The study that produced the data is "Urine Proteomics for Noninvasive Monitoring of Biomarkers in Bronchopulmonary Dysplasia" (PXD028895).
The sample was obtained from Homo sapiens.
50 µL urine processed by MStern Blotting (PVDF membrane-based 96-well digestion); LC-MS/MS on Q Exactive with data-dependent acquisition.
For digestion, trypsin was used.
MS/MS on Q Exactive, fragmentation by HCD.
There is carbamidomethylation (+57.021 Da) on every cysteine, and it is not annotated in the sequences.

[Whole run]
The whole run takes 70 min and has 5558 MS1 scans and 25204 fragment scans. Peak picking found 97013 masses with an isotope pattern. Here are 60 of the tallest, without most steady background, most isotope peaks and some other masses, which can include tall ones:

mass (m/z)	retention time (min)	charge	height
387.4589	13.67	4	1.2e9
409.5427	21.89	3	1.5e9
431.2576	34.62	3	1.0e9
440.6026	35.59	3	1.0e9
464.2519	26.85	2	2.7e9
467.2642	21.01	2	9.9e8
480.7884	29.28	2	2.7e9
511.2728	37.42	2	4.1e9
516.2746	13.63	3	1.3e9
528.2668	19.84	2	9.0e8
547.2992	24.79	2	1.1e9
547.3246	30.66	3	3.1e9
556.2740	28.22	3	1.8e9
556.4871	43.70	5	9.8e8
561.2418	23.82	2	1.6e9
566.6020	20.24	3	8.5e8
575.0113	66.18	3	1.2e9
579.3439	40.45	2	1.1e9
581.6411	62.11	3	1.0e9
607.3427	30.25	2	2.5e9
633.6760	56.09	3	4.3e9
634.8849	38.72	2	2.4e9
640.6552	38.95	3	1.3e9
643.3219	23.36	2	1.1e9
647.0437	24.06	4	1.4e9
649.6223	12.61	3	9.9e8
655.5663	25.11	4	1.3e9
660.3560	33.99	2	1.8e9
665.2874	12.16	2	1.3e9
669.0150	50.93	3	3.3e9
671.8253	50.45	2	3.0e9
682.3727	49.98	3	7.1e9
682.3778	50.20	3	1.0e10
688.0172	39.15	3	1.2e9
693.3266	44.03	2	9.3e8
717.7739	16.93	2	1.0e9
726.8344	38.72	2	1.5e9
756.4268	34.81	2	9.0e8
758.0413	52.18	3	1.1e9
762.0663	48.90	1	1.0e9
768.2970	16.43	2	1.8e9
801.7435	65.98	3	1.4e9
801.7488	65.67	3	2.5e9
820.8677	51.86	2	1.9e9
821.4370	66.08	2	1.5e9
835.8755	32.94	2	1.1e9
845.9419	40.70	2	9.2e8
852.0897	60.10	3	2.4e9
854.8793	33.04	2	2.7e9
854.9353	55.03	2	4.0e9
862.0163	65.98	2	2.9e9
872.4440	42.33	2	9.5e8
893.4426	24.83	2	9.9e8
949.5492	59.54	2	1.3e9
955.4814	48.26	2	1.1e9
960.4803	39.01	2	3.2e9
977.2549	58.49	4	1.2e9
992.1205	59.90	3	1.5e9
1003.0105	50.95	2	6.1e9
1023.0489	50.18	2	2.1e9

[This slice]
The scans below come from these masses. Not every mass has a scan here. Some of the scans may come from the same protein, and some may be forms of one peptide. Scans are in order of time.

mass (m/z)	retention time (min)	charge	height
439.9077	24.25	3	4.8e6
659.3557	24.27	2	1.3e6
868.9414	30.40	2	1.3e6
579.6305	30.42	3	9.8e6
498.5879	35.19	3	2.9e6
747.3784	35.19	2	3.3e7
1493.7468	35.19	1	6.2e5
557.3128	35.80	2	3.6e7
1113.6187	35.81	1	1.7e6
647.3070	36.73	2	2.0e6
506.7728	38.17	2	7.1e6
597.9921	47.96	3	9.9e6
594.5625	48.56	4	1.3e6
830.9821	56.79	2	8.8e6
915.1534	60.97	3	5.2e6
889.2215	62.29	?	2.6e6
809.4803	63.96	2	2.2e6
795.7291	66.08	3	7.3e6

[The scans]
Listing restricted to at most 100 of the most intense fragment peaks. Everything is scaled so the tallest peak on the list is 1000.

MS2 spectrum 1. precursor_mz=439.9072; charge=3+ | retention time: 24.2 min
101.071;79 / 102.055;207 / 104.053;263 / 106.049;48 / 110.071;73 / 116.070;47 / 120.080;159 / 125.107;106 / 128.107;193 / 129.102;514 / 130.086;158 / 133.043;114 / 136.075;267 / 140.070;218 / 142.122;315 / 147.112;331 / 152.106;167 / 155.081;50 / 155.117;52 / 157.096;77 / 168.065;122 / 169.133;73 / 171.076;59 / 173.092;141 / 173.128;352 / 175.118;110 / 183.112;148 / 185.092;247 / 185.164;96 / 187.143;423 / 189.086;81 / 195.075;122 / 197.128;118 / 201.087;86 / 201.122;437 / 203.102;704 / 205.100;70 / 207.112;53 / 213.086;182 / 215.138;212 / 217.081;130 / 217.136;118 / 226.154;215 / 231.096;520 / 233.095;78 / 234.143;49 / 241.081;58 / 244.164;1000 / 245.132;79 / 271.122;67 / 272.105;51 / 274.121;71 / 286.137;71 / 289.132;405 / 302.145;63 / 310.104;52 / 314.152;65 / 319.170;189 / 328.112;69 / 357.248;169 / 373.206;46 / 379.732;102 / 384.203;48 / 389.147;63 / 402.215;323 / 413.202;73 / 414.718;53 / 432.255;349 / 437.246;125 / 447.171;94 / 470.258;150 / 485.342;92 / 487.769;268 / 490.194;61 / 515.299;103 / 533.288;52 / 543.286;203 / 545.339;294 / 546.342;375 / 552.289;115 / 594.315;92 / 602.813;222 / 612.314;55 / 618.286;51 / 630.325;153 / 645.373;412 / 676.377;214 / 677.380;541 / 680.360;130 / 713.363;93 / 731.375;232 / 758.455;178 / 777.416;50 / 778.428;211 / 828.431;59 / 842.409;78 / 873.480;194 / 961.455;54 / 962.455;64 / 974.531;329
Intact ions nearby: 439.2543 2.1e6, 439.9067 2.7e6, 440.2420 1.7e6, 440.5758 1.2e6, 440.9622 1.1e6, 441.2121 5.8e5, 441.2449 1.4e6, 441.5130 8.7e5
Assigned peaks: y1+ +K 147.11, y2+ +P 244.16, y3+ +L 357.25, y4+ +K 485.34, y5+ +C 645.37, y6+ +I 758.46, y6++ 379.73, y7+ +D 873.48, y7++ 437.25, y8+ +T 974.53, y8++ 487.77, y9++ +E 552.29, y10++ +T 602.81, b2+ +LT 215.14, b8+ 961.46, y1-H2O+ 129.10, y1-NH3+ 130.09, y2-H2O+ 226.15, y9-H2O++ 543.29, b2-H2O+ 197.13, a2+ 187.14, int(DIC) 389.15, int(ICK) 402.22, int(TETD) 447.17, int(TDIC) 490.19, int(ICKL) 515.30, imm(E) 102.06, imm(C(cam)) 133.04, b8+ isotope 962.46
Match: LTETDICKLPK
P(correct): 0.99

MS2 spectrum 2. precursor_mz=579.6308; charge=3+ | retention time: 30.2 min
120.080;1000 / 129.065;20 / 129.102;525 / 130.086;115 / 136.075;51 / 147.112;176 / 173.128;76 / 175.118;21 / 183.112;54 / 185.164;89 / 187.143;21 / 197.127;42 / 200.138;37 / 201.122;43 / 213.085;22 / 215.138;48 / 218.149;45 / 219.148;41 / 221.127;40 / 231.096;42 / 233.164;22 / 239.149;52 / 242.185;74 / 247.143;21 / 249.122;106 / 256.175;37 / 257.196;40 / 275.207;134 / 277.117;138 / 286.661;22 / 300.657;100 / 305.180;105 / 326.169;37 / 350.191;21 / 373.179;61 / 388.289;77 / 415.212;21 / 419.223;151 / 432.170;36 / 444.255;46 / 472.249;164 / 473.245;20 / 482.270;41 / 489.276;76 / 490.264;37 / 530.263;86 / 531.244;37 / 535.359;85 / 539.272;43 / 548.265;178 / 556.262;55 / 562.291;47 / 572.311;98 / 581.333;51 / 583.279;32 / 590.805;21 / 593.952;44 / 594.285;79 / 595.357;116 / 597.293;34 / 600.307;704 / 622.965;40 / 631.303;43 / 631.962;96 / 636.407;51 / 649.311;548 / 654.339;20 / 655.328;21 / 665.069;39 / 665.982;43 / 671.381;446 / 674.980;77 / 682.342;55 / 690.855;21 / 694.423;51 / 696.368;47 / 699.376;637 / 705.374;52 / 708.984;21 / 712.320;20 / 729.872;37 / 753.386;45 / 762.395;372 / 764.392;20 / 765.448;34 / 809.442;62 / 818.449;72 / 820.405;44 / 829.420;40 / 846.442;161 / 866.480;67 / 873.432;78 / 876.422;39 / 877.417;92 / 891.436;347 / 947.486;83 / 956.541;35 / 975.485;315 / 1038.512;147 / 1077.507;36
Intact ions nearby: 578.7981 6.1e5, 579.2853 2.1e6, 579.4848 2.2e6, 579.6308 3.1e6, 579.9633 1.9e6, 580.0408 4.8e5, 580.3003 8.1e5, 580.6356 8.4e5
Assigned peaks: y1+ +K 147.11, y2+ +A 218.15, y3+ +S 305.18, y4+ +N 419.22, y5+ +E 548.27, y6+ +T 649.31, y7+ +I 762.40, y8+ +E 891.44, y9+ +F 1038.51, b3+ +SRE 373.18, b4+ +V 472.25, b5+ +Q 600.31, b5++ 300.66, b6+ +V 699.38, b6++ 350.19, b7+ +F 846.44, b8+ +E 975.49, y1-H2O+ 129.10, y1-NH3+ 130.09, y2-H2O+ 200.14, y2-NH3+ 201.12, y6-H2O+ 631.30, y8-H2O+ 873.43, b5-NH3+ 583.28, b6-NH3+ 682.34, b7-NH3+ 829.42, b7-NH3++ 415.21, a4+ 444.26, a5+ 572.31, a6+ 671.38, a7+ 818.45, a8+ 947.49, int(IT-CO) 187.14, int(IT-H2O) 197.13, int(TE-H2O) 213.09, int(IT) 215.14, int(VF-CO) 219.15, int(TE) 231.10, int(VF) 247.14, int(FE-CO) 249.12, int(FE) 277.12, int(TENS) 432.17, imm(F) 120.08
Match: SREVQVFEITENSAK
P(correct): 0.99

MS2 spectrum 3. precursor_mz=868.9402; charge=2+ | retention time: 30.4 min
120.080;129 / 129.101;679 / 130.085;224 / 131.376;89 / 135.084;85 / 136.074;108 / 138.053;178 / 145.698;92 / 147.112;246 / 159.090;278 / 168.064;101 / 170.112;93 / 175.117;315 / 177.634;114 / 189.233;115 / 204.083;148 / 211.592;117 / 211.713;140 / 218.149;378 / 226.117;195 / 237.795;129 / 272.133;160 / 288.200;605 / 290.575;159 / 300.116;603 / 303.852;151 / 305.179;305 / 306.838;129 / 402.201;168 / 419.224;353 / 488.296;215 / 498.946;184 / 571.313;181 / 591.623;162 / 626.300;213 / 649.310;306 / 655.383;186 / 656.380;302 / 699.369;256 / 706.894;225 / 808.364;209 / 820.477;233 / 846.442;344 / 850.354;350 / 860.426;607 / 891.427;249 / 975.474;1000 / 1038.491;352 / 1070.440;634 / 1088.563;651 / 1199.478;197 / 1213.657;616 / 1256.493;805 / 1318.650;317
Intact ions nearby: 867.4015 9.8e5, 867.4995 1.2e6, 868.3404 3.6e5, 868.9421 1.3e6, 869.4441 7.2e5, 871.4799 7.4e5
Same neutral mass as scan 2, at another charge and at about the same time. Shared peaks include that scan's b8+, y1+, y2+, y3+, y4+, y6+, y8+ and y9+.
Assigned peaks: y1+ +K 147.11, y2+ +A 218.15, y3+ +S 305.18, y4+ +N 419.22, y6+ +TE 649.31, y8+ +EI 891.43, y9+ +F 1038.49, b6+ 699.37, b7+ +F 846.44, b8+ +E 975.47, b9+ +I 1088.56, b11+ +TE 1318.65, y1-H2O+ 129.10, y1-NH3+ 130.09, y4-NH3+ 402.20, parent-NH3++ 860.43, imm(F) 120.08
Match: SREVQVFEITENSAK
P(correct): 0.99

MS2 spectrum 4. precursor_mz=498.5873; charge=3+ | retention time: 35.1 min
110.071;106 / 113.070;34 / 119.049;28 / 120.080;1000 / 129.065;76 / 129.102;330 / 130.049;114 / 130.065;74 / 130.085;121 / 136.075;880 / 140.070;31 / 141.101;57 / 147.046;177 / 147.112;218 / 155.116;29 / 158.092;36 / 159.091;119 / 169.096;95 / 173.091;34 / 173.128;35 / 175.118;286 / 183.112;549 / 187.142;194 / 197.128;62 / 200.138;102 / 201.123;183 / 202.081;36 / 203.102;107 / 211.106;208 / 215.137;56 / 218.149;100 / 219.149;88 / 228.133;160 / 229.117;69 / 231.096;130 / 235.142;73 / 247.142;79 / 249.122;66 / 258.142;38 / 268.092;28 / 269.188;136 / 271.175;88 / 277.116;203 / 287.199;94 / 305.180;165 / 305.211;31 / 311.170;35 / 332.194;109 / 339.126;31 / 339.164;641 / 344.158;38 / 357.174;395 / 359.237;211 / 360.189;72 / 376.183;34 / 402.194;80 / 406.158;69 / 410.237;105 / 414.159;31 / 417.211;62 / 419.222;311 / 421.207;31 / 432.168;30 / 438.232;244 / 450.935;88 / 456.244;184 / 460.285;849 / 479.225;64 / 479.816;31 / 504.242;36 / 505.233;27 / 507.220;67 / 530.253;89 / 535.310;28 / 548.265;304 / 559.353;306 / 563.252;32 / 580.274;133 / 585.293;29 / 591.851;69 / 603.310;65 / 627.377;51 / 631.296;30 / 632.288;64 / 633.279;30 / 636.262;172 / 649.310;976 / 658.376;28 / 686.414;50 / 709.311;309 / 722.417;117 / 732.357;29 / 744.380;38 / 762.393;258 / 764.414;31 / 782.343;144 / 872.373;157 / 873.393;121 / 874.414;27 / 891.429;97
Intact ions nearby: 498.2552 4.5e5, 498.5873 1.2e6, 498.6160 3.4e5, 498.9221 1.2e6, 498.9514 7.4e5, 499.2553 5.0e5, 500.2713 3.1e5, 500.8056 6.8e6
Against scan 3, the neutral mass is about 243.13 Da lighter. The peaks in common include scan 3's y1+, y2+, y3+, y4+, y6+ and y8+. Shifted by that mass: scan 3's b6+ to 456.24 (b4+ here), b7+ to 603.31 (b5+ here), b8+ to 732.36 (b6+ here).
Assigned peaks: y1+ +K 147.11, y2+ +A 218.15, y3+ +S 305.18, y4+ +N 419.22, y5+ +E 548.27, y6+ +T 649.31, y7+ +I 762.39, y8+ +E 891.43, b2+ +EV 229.12, b3+ +Q 357.17, b4+ +V 456.24, b5+ +F 603.31, b6+ +E 732.36, y1-H2O+ 129.10, y1-NH3+ 130.09, y2-H2O+ 200.14, y4-NH3+ 402.19, y5-H2O+ 530.25, y6-H2O+ 631.30, y6-NH3+ 632.29, y7-H2O+ 744.38, y8-NH3+ 874.41, b2-H2O+ 211.11, b3-H2O+ 339.16, b4-H2O+ 438.23, a2+ 201.12, int(IT-CO) 187.14, int(IT-H2O) 197.13, int(NS) 202.08, int(TE-CO) 203.10, int(IT) 215.14, int(VF-CO) 219.15, int(VQ) 228.13, int(TE) 231.10, int(VF) 247.14, int(FE-CO) 249.12, int(FE) 277.12, int(VFE) 376.18, int(TENS) 432.17, int(QVFE) 504.24, imm(F) 120.08
Match: EVQVFEITENSAK
P(correct): 0.99

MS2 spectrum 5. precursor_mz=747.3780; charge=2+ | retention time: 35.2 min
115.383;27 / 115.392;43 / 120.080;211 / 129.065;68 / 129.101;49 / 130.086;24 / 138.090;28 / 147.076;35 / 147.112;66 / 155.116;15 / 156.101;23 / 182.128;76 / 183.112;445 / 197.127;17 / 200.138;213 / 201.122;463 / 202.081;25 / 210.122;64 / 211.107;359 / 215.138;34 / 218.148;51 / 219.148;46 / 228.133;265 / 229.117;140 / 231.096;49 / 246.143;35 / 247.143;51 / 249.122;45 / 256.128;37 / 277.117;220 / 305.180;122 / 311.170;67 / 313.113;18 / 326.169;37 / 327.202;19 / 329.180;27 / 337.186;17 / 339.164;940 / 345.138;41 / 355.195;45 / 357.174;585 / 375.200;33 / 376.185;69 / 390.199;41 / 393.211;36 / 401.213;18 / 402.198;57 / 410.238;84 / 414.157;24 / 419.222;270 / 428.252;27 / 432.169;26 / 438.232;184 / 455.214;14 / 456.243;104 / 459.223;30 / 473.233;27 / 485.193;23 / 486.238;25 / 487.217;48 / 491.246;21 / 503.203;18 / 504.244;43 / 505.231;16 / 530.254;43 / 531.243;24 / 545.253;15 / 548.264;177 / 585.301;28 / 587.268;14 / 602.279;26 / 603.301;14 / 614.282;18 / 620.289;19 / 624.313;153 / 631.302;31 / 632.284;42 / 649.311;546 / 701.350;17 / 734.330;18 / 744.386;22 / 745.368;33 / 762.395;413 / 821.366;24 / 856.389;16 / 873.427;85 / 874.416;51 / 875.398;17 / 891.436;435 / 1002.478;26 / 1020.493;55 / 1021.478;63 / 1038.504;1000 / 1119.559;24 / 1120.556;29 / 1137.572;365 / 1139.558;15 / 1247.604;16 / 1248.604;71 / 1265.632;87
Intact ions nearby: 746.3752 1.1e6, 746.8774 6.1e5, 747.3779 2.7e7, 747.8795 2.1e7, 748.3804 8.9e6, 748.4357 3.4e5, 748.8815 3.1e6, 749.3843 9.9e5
The same neutral mass as scan 4, in a different charge state and at about the same time. The peaks in common include that scan's y1+, y2+, y3+, y4+, y5+, y6+, y7+ and y8+.
Assigned peaks: y1+ +K 147.11, y2+ +A 218.15, y3+ +S 305.18, y4+ +N 419.22, y5+ +E 548.26, y6+ +T 649.31, y7+ +I 762.40, y8+ +E 891.44, y9+ +F 1038.50, y10+ +V 1137.57, y11+ +Q 1265.63, b2+ +EV 229.12, b3+ +Q 357.17, b4+ +V 456.24, y1-H2O+ 129.10, y1-NH3+ 130.09, y2-H2O+ 200.14, y4-H2O+ 401.21, y4-NH3+ 402.20, y5-H2O+ 530.25, y6-H2O+ 631.30, y6-NH3+ 632.28, y7-H2O+ 744.39, y7-NH3+ 745.37, y8-H2O+ 873.43, y8-NH3+ 874.42, y9-H2O+ 1020.49, y9-NH3+ 1021.48, y10-H2O+ 1119.56, y11-NH3+ 1248.60, y11-H2O++ 624.31, b2-H2O+ 211.11, b3-H2O+ 339.16, b4-H2O+ 438.23, b5-H2O+ 585.30, a2+ 201.12, a3+ 329.18, int(IT-H2O) 197.13, int(NS) 202.08, int(IT) 215.14, int(VF-CO) 219.15, int(VQ) 228.13, int(TE) 231.10, int(VF) 247.14, int(FE-CO) 249.12, int(FE) 277.12, int(VQV) 327.20, int(TEN) 345.14, int(QVF) 375.20, int(VFE) 376.19, int(FEI) 390.20, int(TENS) 432.17, int(FEIT) 491.25, int(QVFE) 504.24, imm(F) 120.08, y10-H2O+ isotope 1120.56
Match: EVQVFEITENSAK
P(correct): 0.99

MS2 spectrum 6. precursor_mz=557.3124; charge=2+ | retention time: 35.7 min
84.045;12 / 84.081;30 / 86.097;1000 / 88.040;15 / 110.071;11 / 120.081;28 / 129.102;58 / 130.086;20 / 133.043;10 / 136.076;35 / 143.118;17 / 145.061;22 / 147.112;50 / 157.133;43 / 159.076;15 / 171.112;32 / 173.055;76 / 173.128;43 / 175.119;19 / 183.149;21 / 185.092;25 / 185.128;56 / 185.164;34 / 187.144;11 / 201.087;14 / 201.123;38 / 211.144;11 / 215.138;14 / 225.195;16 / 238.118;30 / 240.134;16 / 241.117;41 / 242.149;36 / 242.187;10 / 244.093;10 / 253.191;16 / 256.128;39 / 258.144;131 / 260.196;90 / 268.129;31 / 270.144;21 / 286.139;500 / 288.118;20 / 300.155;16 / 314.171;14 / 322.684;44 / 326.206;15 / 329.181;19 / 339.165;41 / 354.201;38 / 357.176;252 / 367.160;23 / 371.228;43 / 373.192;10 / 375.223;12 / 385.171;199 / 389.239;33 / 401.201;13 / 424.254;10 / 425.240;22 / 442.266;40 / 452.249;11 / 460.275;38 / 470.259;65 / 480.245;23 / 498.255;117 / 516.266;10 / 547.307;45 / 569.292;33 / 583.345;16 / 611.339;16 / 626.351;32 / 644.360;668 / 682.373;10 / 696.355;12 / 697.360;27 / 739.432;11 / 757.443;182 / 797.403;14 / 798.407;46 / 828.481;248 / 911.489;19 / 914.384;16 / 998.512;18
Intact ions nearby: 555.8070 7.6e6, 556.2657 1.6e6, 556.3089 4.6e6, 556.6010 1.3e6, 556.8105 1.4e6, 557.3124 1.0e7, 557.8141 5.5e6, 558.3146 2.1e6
Assigned peaks: y1+ +K 147.11, y2+ +L 260.20, y3+ +E 389.24, y4+ +A 460.28, y5+ +S 547.31, y6+ +P 644.36, y6++ 322.68, y7+ +L 757.44, y8+ +A 828.48, b2+ +DG 173.06, b3+ +L 286.14, b4+ +A 357.18, b5+ +L 470.26, y1-H2O+ 129.10, y1-NH3+ 130.09, y2-H2O+ 242.19, y3-H2O+ 371.23, y4-H2O+ 442.27, y6-H2O+ 626.35, y6-NH3++ 314.17, y7-H2O+ 739.43, b3-H2O+ 268.13, b4-H2O+ 339.17, b5-H2O+ 452.25, a1+ 88.04, a2+ 145.06, a3+ 258.14, a4+ 329.18, int(GL-CO) 143.12, int(LA-CO) 157.13, int(SA) 159.08, int(GL) 171.11, int(LP-CO) 183.15, int(PS) 185.09, int(LA) 185.13, int(AE) 201.09, int(LP) 211.14, int(PSA-H2O) 238.12, int(GLA) 242.15, int(PSA) 256.13, int(SAE) 288.12, int(PSAE) 385.17, int(SAEL) 401.20, int(PSAEL) 498.26, imm(E-H2O) 84.05, imm(K-NH3) 84.08, imm(L/I) 86.10
Match: DGLALPSAELK
P(correct): 0.99

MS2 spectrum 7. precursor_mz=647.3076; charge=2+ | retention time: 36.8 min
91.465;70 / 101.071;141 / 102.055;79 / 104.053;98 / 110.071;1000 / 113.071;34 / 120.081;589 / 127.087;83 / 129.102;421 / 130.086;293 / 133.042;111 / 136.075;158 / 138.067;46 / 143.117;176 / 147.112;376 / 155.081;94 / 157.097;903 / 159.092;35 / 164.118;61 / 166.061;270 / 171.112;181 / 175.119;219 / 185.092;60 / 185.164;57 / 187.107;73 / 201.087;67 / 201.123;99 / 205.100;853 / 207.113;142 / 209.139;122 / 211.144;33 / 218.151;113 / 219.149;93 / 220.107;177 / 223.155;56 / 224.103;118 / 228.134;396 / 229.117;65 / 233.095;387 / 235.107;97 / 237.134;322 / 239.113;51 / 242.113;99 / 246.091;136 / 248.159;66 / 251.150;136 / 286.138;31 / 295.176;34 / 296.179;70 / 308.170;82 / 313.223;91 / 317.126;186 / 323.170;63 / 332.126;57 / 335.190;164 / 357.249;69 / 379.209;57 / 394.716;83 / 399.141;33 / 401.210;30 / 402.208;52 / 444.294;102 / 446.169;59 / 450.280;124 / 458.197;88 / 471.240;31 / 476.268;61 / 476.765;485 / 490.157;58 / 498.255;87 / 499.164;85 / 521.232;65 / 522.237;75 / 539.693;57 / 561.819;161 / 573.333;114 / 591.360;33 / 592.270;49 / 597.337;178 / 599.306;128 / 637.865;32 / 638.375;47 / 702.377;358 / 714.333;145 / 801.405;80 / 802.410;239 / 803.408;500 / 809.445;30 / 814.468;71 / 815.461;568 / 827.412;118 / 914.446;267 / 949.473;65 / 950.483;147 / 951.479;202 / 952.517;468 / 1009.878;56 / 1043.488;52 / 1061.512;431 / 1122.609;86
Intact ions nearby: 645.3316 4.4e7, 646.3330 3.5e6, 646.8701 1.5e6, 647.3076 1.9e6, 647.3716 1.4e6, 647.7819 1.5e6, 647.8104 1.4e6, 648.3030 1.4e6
Assigned peaks: y1+ +K 147.11, y2+ +T 248.16, y3+ +S 335.19, y4+ +Y 498.26, y5+ +T 599.31, y6+ +D 714.33, y7+ +L 827.41, y8+ +S 914.45, y9+ +F 1061.51, b2+ +TM 233.10, y1-H2O+ 129.10, y1-NH3+ 130.09, a2+ 205.10, imm(M) 104.05, imm(F) 120.08, imm(Y) 136.08
Match: TMFSLDTYSTK
P(correct): 0.99

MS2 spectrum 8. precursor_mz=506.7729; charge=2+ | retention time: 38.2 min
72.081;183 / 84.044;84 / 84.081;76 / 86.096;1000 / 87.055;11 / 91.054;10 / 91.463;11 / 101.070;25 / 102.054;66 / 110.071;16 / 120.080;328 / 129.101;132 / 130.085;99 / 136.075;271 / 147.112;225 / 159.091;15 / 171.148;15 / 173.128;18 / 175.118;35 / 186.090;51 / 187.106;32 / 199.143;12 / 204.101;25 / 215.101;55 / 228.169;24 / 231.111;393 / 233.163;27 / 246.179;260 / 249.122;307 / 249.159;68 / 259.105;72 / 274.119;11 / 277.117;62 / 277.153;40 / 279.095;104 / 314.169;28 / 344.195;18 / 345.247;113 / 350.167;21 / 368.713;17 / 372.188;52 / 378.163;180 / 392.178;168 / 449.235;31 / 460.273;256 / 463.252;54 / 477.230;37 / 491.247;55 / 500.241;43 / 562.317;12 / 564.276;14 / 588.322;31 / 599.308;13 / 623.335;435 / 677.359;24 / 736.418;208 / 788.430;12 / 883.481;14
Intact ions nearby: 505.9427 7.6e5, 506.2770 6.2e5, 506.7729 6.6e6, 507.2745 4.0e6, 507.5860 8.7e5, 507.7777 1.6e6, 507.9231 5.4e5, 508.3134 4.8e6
Assigned peaks: y1+ +K 147.11, y2+ +V 246.18, y3+ +V 345.25, y4+ +D 460.27, y5+ +Y 623.34, y6+ +L 736.42, y6++ 368.71, y7+ +F 883.48, b2+ +EF 277.12, y1-H2O+ 129.10, y1-NH3+ 130.09, y2-H2O+ 228.17, b2-H2O+ 259.11, b3-H2O+ 372.19, a1+ 102.05, a2+ 249.12, int(VV-CO) 171.15, int(DV-CO) 187.11, int(VV) 199.14, int(DV) 215.10, int(LY-CO) 249.16, int(LY) 277.15, int(YD) 279.10, int(DVV) 314.17, int(YDV) 378.16, int(LYD) 392.18, int(YDVV) 477.23, int(LYDV) 491.25, imm(V) 72.08, imm(E-H2O) 84.04, imm(K-NH3) 84.08, imm(L/I) 86.10, imm(F) 120.08, imm(Y) 136.08
Match: EFLYDVVK
P(correct): 0.99

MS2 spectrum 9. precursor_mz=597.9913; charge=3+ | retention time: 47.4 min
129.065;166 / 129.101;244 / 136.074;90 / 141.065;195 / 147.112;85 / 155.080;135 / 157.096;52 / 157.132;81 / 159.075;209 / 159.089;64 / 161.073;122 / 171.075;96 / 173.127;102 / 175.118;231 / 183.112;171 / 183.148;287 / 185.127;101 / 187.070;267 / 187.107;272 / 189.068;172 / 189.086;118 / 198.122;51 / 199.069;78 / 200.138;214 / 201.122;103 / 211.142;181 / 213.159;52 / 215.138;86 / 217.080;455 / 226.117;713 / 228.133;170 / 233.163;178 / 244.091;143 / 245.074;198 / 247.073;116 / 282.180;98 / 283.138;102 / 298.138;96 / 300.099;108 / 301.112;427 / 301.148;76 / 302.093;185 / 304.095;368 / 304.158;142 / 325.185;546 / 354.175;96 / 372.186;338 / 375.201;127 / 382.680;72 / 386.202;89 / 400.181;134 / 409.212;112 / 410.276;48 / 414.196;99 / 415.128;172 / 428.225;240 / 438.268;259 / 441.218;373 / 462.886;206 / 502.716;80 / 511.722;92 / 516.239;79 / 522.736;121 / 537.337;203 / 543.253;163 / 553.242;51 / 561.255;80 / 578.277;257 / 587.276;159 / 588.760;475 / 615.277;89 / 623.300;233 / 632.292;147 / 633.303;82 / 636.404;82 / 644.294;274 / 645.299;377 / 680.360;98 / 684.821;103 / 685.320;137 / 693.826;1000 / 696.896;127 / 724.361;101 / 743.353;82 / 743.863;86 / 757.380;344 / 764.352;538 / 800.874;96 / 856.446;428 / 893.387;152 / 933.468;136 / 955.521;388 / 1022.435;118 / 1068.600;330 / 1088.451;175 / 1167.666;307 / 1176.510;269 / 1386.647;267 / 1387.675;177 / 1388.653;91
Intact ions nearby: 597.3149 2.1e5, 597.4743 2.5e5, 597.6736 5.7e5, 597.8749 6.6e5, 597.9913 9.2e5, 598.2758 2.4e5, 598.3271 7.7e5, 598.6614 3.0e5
Assigned peaks: y1+ +K 147.11, y4+ +GHS 428.23, y5+ +D 543.25, y6+ +T 644.29, y7+ +L 757.38, y8+ +V 856.45, y9+ +V 955.52, y10+ +I 1068.60, y11+ +V 1167.67, y13++ +PQ 696.90, b2+ +AG 129.07, b3+ +D 244.09, b4+ +G 301.11, b5+ +V 400.18, b8+ +PQV 724.36, y1-H2O+ 129.10, y3-NH3+ 354.18, a5+ 372.19
Match: AGDGVPQVIVVLTDGHSK
P(correct): 0.99

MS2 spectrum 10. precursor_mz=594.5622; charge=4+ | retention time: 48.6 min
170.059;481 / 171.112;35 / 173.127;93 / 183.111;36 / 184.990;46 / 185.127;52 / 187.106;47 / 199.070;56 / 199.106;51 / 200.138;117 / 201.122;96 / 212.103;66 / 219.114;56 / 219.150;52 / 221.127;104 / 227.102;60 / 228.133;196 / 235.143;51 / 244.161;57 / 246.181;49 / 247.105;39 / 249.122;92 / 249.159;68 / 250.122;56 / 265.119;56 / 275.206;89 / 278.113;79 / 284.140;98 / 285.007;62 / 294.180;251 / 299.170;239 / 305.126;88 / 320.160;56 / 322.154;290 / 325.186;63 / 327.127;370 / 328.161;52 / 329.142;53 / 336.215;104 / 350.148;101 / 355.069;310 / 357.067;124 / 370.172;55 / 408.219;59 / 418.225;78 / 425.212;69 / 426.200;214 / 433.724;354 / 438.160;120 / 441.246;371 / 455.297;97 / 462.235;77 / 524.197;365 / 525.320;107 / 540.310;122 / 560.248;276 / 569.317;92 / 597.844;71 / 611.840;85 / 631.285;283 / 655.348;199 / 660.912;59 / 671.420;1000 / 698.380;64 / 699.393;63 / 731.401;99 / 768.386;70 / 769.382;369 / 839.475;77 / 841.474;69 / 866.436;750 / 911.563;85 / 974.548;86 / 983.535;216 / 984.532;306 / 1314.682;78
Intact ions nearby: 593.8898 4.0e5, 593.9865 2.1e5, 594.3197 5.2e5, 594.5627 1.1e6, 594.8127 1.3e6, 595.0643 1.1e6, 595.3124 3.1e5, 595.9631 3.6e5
Assigned peaks: y2+ +FK 294.18, y3+ +F 441.25, y3++ 221.13, y4+ +V 540.31, y5+ +D 655.35, y6+ +N 769.38, y7+ +P 866.44, y7++ 433.72, b4+ 455.30, b8+ 974.55, b10++ +TF 611.84, y7-NH3++ 425.21, b3-NH3+ 325.19, b4-H2O++ 219.15, int(TFA) 320.16, int(PND) 327.13, int(NDV) 329.14
Match: KVNIKEVYTFASEPNDVFFK
P(correct): 0.90

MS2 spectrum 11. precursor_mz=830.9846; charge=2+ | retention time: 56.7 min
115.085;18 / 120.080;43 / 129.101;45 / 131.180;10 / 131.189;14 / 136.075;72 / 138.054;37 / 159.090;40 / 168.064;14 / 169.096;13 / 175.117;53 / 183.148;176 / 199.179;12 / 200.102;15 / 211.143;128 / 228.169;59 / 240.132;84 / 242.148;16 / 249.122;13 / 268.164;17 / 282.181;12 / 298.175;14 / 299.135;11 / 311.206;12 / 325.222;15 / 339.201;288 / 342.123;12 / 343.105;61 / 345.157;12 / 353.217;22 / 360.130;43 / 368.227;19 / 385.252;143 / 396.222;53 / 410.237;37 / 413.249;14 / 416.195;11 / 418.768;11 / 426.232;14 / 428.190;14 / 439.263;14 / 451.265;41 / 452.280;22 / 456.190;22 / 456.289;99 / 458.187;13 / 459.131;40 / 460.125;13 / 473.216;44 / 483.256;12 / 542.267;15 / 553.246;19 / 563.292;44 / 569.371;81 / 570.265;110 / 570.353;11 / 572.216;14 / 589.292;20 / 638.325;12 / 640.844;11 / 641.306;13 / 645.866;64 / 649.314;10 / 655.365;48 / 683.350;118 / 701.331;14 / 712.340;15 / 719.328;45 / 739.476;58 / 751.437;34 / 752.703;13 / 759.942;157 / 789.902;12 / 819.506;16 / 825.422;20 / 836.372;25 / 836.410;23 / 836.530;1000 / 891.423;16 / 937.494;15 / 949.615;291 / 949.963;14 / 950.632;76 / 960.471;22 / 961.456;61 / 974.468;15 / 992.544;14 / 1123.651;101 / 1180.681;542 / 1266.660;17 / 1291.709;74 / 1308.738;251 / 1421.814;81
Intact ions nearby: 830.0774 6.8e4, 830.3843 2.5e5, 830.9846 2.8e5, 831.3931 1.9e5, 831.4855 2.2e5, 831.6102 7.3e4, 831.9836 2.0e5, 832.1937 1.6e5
Assigned peaks: no ion series assigned
Match: unidentified

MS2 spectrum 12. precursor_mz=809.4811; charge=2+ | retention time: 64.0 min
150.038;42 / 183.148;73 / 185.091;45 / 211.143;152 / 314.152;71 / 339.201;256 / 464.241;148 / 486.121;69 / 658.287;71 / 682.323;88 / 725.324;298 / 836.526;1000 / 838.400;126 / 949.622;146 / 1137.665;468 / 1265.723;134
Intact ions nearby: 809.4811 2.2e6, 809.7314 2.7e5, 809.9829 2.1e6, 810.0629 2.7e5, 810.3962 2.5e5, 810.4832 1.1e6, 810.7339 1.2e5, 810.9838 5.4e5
Assigned peaks: y8+ 836.53, y9+ +L 949.62, y11+ +GM 1137.67, y12+ +Q 1265.72, int(PL-CO) 183.15, int(PL) 211.14, int(PLQ) 339.20
Match: AAPLQGMLPGLLAPLR
P(correct): 0.90

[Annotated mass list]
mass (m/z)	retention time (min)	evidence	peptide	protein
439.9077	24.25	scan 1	LTETDICKLPK	COL6A3
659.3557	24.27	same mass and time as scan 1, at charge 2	LTETDICKLPK	COL6A3
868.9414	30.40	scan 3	SREVQVFEITENSAK	COL6A3
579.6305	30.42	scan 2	SREVQVFEITENSAK	COL6A3
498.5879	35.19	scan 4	EVQVFEITENSAK	COL6A3
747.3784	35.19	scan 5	EVQVFEITENSAK	COL6A3
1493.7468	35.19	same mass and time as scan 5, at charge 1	EVQVFEITENSAK	COL6A3
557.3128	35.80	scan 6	DGLALPSAELK	COL6A3
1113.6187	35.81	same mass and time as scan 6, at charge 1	DGLALPSAELK	COL6A3
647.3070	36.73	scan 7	TMFSLDTYSTK	COL6A3
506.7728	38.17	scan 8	EFLYDVVK	COL6A3
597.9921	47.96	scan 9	AGDGVPQVIVVLTDGHSK	COL6A3
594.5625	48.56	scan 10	KVNIKEVYTFASEPNDVFFK	COL6A3
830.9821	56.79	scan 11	unknown	-
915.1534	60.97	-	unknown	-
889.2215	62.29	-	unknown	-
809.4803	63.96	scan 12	AAPLQGMLPGLLAPLR	COL6A3
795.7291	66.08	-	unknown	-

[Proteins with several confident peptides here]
- Scans 1, 2, 3, 4, 5, 6, 7, 8, 9, 10 and 12: 9 peptides of Collagen alpha-3(VI) chain (COL6A3, P12111). These scans cover residues 60-67, 138-166, 292-302, 610-625, 2777-2796, 2992-3006 and 3106-3116 of its 3177 residues.